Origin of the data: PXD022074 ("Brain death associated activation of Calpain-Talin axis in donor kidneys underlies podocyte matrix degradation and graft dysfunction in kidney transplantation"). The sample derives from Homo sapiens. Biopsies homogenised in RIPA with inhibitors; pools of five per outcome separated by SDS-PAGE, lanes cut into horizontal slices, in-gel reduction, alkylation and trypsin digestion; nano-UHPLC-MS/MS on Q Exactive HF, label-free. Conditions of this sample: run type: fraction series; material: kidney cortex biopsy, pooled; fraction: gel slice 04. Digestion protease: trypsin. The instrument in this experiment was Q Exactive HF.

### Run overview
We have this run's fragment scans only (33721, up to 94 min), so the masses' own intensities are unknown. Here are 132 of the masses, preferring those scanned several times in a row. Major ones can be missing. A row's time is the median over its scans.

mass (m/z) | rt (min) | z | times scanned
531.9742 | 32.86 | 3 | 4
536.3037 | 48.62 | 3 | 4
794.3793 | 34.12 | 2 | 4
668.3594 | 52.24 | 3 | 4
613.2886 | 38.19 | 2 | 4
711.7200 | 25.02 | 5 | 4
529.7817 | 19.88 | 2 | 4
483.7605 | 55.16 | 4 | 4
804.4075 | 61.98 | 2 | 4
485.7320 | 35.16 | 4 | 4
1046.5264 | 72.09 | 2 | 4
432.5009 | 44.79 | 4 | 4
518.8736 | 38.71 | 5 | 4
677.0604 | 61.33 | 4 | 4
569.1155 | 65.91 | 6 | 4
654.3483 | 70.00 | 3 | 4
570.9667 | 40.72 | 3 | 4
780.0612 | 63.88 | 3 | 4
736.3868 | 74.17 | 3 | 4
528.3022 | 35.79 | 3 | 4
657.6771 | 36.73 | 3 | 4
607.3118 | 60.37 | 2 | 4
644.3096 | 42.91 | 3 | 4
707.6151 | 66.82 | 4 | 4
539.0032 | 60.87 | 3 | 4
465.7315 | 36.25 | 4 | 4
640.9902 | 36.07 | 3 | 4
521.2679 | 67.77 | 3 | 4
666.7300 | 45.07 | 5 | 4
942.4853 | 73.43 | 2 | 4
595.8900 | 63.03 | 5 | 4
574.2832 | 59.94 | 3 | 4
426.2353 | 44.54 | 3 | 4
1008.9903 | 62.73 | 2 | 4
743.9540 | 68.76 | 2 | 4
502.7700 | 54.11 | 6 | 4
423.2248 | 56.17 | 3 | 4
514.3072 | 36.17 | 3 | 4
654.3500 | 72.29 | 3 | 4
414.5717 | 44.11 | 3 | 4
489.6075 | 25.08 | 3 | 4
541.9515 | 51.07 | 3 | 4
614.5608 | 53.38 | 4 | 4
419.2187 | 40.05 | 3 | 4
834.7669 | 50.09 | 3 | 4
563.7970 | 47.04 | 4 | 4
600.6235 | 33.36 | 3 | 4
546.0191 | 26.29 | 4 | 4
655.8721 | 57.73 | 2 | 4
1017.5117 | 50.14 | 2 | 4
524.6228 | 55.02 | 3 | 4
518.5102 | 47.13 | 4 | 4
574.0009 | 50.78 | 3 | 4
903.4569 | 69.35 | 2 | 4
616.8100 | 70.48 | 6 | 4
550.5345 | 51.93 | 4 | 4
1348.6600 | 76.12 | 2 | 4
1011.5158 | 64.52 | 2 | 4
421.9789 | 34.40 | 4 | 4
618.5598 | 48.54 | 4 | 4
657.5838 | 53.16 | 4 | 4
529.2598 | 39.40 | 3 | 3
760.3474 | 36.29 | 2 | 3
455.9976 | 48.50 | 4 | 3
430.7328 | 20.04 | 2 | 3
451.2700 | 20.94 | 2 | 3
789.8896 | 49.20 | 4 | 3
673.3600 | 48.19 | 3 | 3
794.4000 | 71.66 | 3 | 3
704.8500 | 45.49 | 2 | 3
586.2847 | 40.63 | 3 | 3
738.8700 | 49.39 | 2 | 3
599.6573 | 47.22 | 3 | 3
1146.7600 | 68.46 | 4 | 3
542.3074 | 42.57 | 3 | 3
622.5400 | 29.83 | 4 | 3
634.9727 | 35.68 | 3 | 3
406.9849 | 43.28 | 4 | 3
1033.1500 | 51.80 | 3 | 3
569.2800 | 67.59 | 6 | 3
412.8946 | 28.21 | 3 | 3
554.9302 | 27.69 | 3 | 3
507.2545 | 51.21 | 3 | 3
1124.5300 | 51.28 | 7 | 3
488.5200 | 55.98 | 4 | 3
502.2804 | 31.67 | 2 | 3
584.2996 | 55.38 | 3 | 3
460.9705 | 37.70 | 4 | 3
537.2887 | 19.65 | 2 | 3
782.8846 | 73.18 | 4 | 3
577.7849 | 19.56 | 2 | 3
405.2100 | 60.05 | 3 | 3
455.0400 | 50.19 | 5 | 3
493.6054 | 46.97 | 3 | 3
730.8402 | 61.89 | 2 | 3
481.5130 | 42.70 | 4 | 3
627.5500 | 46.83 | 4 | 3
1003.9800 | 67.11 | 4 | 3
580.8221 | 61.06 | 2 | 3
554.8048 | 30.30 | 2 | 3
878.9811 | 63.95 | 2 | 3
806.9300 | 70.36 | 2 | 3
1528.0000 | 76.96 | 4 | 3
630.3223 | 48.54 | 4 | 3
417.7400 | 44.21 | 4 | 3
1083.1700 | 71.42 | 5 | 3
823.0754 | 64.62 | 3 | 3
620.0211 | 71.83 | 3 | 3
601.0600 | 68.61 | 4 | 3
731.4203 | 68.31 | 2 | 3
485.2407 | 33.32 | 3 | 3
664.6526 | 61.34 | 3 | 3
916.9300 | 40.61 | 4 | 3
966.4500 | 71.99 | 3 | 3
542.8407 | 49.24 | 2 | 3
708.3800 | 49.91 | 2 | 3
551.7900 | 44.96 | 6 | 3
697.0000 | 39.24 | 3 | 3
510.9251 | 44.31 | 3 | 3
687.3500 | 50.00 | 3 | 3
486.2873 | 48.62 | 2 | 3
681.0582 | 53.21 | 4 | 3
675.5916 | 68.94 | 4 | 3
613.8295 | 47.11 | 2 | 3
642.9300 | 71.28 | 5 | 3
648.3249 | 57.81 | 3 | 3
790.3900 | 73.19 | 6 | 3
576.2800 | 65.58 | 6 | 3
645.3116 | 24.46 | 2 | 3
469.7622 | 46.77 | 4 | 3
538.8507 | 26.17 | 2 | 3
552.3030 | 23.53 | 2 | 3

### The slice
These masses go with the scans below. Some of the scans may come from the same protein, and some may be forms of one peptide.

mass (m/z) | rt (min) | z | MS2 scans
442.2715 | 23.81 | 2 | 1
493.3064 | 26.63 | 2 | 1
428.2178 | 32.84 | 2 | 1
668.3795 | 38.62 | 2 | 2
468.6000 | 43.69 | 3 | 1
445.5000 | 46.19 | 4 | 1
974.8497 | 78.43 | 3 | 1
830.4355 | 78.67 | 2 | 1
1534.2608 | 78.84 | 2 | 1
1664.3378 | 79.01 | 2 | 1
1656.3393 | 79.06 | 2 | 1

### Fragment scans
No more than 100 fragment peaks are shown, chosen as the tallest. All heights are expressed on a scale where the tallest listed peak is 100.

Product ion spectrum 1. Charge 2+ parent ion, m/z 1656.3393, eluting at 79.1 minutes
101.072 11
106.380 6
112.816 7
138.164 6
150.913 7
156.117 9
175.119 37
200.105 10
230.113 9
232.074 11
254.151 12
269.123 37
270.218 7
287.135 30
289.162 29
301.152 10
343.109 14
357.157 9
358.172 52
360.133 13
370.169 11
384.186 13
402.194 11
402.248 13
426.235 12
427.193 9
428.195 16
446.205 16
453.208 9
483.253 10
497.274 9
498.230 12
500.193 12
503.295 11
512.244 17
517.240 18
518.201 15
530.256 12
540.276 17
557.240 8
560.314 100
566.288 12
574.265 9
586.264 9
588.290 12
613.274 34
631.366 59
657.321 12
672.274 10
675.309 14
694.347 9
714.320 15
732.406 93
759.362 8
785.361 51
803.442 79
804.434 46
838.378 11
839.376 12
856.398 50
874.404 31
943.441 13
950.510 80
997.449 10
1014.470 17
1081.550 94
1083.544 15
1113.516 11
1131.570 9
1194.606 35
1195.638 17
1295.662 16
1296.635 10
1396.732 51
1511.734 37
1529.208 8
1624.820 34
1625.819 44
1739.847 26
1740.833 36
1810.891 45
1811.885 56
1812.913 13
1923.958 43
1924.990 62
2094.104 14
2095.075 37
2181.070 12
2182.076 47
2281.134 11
Candidates:
* GTQAC(cam)ITAASAVSGIIADLDTTIMFATAGTLNR (0.99)
What each peak is: 560.31: y(5) | 1081.55: y(10) | 732.41: y(7) | 950.51: y(9) | 803.44: y(8) | 1811.89: y(17) iso1 | 358.17: b(4) | 1396.73: y(13) | 785.36: b(8)-18 | 856.40: b(9)-18 | 1810.89: y(17) | 1625.82: y(15) iso1 | 1923.96: y(18) | 1511.73: y(14) | 175.12: y(1) | 269.12: b(3)-18 | 1624.82: y(15) | 613.27: b(6)-18 | 874.40: b(9) | 287.14: b(3) | 289.16: y(2) | 1739.85: y(16) | 1014.47: b(11)-18 | 446.21: internal AC(cam)IT | 1295.66: y(12) | 714.32: b(7)-18 | 518.20: b(5) | 2094.10: y(20) | 943.44: b(10)-18 | 402.25: y(3) | 360.13: internal QAC(cam) | 500.19: b(5)-18 | 232.07: internal AC(cam) | 503.30: y(4) | 1113.52: b(12)-18 | 101.07: Q immonium | 301.15: internal TQA | 230.11: internal TQ

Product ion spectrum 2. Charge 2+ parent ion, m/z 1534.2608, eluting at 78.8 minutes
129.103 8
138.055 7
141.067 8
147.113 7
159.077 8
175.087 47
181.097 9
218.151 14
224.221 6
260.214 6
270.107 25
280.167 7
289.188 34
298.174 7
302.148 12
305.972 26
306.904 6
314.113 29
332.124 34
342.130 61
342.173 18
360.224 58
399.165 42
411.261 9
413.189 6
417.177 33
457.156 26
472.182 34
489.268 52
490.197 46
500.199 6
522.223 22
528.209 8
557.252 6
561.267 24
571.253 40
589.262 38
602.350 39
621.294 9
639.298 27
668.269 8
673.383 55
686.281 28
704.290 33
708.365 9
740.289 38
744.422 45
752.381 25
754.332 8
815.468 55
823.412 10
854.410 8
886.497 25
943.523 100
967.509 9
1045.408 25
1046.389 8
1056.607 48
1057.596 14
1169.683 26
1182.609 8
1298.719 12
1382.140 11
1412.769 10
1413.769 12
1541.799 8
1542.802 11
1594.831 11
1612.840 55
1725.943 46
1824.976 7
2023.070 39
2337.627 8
Candidates:
* GTEW(ox)VDPEDPTVIAENELLGAAAAIEAAAK (0.75)
What each peak is: 943.52: y(11) | 342.13: internal DPE | 360.22: y(4) | 1612.84: y(17) | 815.47: y(9) | 673.38: y(7) | 489.27: y(5) | 1056.61: y(12) | 490.20: b(4) | 1725.94: y(18) | 744.42: y(8) | 571.25: b(5)-18 | 2023.07: y(21) | 602.35: y(6) | 589.26: b(5) | 332.12: internal EW(ox) | 472.18: b(4)-18 | 289.19: y(3) | 704.29: b(6) | 417.18: internal W(ox)VD | 314.11: internal EW(ox)-18 | 686.28: b(6)-18 | 639.30: internal PEDPTV | 1169.68: y(13) | 457.16: internal DPED | 270.11: b(3)-18 | 1045.41: b(9) | 886.50: y(10) | 561.27: a(5) | 218.15: y(2) | 1298.72: y(14) | 302.15: internal W(ox)V | 1413.77: y(15) iso1 | 1542.80: y(16) iso1 | 1594.83: y(17)-18 | 1412.77: y(15) | 411.26: internal PTVI | 159.08: b(2) | 129.10: y(1)-18 | 141.07: b(2)-18 | 1541.80: y(16) | 1182.61: y(24)^2 | 298.17: internal PTV | 1824.98: y(19) | 280.17: internal PTV-18 | 147.11: y(1)

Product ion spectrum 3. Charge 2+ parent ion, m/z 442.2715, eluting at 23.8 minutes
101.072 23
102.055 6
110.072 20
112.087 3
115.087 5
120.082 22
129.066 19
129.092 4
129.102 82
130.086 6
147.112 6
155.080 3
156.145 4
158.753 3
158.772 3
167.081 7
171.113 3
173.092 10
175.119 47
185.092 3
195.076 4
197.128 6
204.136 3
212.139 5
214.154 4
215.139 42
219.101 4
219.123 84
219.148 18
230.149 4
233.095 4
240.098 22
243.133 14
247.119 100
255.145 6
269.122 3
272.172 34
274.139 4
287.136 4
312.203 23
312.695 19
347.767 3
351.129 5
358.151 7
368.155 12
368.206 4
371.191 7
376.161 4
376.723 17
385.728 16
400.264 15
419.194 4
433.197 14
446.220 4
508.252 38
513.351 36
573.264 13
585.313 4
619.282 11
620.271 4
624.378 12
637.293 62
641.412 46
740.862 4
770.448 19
Candidates:
* LEQLKPR (0.99)
What each peak is: 175.12: y(1) | 641.41: y(5) | 215.14: a(2) | 513.35: y(4) | 272.17: y(2) | 101.07: Q immonium | 770.45: y(6) | 312.70: y(5)-17^2 | 376.72: y(6)-18^2 | 385.73: y(6)^2 | 400.26: y(3) | 243.13: b(2) | 624.38: y(5)-17 | 371.19: b(3) | 102.06: E immonium | 255.15: y(2)-17 | 112.09: R-17 immonium

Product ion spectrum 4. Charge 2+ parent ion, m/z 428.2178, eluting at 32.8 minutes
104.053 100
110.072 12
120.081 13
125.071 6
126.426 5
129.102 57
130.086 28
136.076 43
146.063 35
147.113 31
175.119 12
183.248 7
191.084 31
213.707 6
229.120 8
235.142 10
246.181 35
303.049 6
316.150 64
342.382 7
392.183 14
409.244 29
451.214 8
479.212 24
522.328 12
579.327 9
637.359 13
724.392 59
Candidates:
* MSDIYVK (0.99)
What each peak is: 104.05: M immonium | 316.15: internal SDI | 724.39: y(6) | 129.10: y(1)-18 | 136.08: Y immonium | 246.18: y(2) | 191.08: a(2) | 147.11: y(1) | 409.24: y(3) | 130.09: y(1)-17 | 479.21: internal SDIY | 392.18: internal DIY | 637.36: y(5) | 522.33: y(4) | 229.12: internal DI

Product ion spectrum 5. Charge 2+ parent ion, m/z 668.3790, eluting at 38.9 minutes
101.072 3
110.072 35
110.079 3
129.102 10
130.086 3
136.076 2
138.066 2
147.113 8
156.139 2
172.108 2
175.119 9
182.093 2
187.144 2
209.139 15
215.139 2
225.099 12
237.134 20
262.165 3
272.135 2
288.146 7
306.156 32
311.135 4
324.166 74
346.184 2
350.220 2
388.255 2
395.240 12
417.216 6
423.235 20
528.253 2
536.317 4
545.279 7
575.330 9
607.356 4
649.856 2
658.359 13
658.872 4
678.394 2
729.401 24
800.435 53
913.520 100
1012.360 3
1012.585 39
Candidates:
* VSHVLAALQAGNR (0.99)
What each peak is: 913.52: y(9) | 324.17: b(3) | 800.44: y(8) | 1012.59: y(10) | 110.07: H immonium | 306.16: b(3)-18 | 729.40: y(7) | 237.13: internal HV | 423.24: b(4) | 209.14: internal HV-28 | 658.36: y(6) | 225.10: internal SH | 395.24: a(4) | 175.12: y(1) | 575.33: y(11)^2 | 545.28: y(5) | 417.22: y(4) | 607.36: b(6) | 536.32: b(5) | 101.07: Q immonium | 678.39: b(7) | 350.22: internal HVL | 528.25: y(5)-17 | 346.18: y(3) | 272.14: y(2)-17

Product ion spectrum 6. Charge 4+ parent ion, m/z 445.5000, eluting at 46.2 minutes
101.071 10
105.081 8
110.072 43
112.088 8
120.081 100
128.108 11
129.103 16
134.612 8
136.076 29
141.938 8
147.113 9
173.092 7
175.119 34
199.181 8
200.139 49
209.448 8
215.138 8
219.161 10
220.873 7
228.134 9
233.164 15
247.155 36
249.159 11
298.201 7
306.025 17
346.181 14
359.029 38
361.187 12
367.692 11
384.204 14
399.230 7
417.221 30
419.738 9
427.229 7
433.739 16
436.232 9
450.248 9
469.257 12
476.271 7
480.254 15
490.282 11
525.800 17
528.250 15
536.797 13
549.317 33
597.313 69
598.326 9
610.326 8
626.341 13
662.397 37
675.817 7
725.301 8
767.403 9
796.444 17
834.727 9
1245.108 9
Compared with scan 5, the neutral mass is about 443.23 Da heavier. Shared peaks include that scan's y(1), y(3) and y(4). Moved by the same mass: that scan's b(3) to 767.40 (b(7) here).
Candidates:
* VSEKVSHVLAALQAGNR (0.90)
What each peak is: 110.07: H immonium | 175.12: y(1) | 417.22: y(4) | 525.80: b(10)^2 | 433.74: b(8)^2 | 528.25: y(5)-17 | 346.18: y(3) | 384.20: b(7)^2 | 490.28: b(9)^2 | 101.07: Q immonium | 767.40: b(7) | 112.09: R-17 immonium | 610.33: y(12)-17^2

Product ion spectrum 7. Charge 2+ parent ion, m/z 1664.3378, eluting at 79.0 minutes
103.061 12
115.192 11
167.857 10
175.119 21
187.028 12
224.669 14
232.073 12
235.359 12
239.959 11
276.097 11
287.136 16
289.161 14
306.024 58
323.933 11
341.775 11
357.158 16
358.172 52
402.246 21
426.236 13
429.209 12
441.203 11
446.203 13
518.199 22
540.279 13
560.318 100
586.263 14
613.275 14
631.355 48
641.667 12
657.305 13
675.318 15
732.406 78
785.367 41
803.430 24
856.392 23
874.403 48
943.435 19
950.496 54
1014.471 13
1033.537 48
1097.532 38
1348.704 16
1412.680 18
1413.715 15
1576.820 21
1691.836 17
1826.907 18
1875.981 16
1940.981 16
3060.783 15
Relative to scan 1, the neutral mass is about 16.00 Da heavier. Shared peaks include that scan's b(9), y(1), y(2), y(3), y(5), y(7), y(8) and y(9). Moved by the same mass: scan 1's y(10) to 1097.53, y(17) to 1826.91.
Candidates:
* GTQAC(cam)ITAASAVSGIIADLDTTIM(ox)FATAGTLNR (0.90)
What each peak is: 560.32: y(5) | 732.41: y(7) | 950.50: y(9) | 358.17: b(4) | 874.40: b(9) | 631.36: y(6) | 1033.54: y(10)-64 | 785.37: b(8)-18 | 1097.53: y(10) | 803.43: y(8) | 856.39: b(9)-18 | 518.20: b(5) | 1576.82: y(15)-64 | 175.12: y(1) | 402.25: y(3) | 943.44: b(10)-18 | 1826.91: y(17) | 1875.98: y(18)-64 | 287.14: b(3) | 613.28: b(6)-18 | 289.16: y(2) | 446.20: internal AC(cam)IT | 1014.47: b(11)-18 | 232.07: internal AC(cam)

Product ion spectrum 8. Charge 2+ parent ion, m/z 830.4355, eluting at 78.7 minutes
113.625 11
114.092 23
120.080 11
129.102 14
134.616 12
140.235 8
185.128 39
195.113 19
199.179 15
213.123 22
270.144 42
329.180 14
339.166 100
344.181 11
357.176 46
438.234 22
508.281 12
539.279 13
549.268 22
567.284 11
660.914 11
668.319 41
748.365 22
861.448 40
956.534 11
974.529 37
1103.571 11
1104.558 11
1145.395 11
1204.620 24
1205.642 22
Candidates:
* (ac)-VAGSVTELIQAAEAMK (0.90)
What each peak is: 339.17: b(4)-18 | 357.18: b(4) | 270.14: b(3) | 668.32: b(7)-18 | 861.45: y(8) | 185.13: a(2) | 974.53: y(9) | 1204.62: y(11) | 114.09: a(1) | 213.12: b(2) | 549.27: y(5) | 438.23: b(5)-18 | 748.37: y(7) | 195.11: b(2)-18 | 129.10: y(1)-18 | 329.18: a(4) | 539.28: b(6)-18 | 344.18: internal TEL | 1103.57: y(10)

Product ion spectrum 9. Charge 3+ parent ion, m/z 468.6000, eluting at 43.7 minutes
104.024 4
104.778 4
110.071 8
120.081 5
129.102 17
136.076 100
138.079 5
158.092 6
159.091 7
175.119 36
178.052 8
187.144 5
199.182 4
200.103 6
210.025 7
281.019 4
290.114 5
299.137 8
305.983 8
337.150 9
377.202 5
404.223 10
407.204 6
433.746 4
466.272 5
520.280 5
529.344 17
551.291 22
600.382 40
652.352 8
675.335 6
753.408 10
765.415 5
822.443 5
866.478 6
Candidates:
* QPQAIITWYKR (0.99)
What each peak is: 136.08: Y immonium | 175.12: y(1) | 753.41: y(5) | 337.15: b(3)-17 | 652.35: y(4) | 159.09: W immonium | 407.20: b(4)-18 | 158.09: y(1)-17 | 866.48: y(6) | 200.10: internal QA | 377.20: y(5)^2 | 466.27: y(3) | 520.28: b(5)-18 | 433.75: y(6)^2

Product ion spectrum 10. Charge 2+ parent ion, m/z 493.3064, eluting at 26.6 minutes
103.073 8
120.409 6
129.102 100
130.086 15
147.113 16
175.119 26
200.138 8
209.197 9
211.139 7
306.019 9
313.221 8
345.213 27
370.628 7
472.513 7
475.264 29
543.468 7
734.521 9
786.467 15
Candidates:
* AKLNITPTK (0.80)
What each peak is: 129.10: y(1)-18 | 345.21: y(3) | 147.11: y(1) | 130.09: y(1)-17 | 786.47: y(7) | 200.14: b(2) | 313.22: b(3)

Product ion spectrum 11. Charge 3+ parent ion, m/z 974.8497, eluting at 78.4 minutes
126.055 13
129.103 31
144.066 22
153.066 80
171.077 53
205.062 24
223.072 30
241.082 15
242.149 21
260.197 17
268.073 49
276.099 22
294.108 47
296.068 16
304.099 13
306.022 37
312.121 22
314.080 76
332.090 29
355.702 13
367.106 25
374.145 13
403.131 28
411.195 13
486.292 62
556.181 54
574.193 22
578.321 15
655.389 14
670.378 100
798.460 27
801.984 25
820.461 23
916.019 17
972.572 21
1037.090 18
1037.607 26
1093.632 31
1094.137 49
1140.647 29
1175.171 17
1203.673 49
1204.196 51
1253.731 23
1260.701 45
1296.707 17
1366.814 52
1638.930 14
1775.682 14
Candidates:
* (ac)-EC(cam)ANGYLELLDHVLLTLQKPSPELK (0.85)
What each peak is: 670.38: y(6) | 314.08: b(2)-18 | 486.29: y(4) | 556.18: b(5)-18 | 1366.81: y(12) | 1203.67: y(21)^2 | 1094.14: y(19)^2 iso1 | 1260.70: y(22)^2 | 129.10: y(1)-18 | 1093.63: y(19)^2 | 332.09: b(2) | 1140.65: y(10) | 403.13: b(3) | 798.46: y(7) | 801.98: y(14)^2 | 1253.73: y(11) | 574.19: b(5) | 144.07: a(1) | 972.57: y(17)^2 | 242.15: internal LQ | 1037.09: y(18)^2 | 260.20: y(2) | 1175.17: y(20)^2 | 304.10: a(2)

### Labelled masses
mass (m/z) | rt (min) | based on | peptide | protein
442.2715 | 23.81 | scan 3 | LEQLKPR | TLN1 (or a close relative)
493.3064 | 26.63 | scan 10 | AKLNITPTK (uncertain) | -
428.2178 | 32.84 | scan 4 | MSDIYVK | MYOF (or a close relative)
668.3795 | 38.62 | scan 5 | VSHVLAALQAGNR | TLN1
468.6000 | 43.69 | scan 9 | QPQAIITWYKR | HSPG2
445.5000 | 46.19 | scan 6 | VSEKVSHVLAALQAGNR | TLN1
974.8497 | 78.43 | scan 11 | (ac)-EC(cam)ANGYLELLDHVLLTLQKPSPELK | TLN1
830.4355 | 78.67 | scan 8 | (ac)-VAGSVTELIQAAEAMK | TLN1
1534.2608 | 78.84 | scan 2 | GTEW(ox)VDPEDPTVIAENELLGAAAAIEAAAK (uncertain) | TLN1, if the peptide is right
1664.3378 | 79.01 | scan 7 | GTQAC(cam)ITAASAVSGIIADLDTTIM(ox)FATAGTLNR | TLN1
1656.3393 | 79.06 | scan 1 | GTQAC(cam)ITAASAVSGIIADLDTTIMFATAGTLNR | TLN1

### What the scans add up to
- Scans 1, 3, 5, 6, 7, 8 and 11: 6 peptides of Talin-1 (TLN1, Q9Y490). These scans cover residues 1957-2006, 2242-2266, 2276-2291 and 2323-2329 of its 2541 residues. 1 of the peptides could also come from a close relative. Scan 2 may belong here too.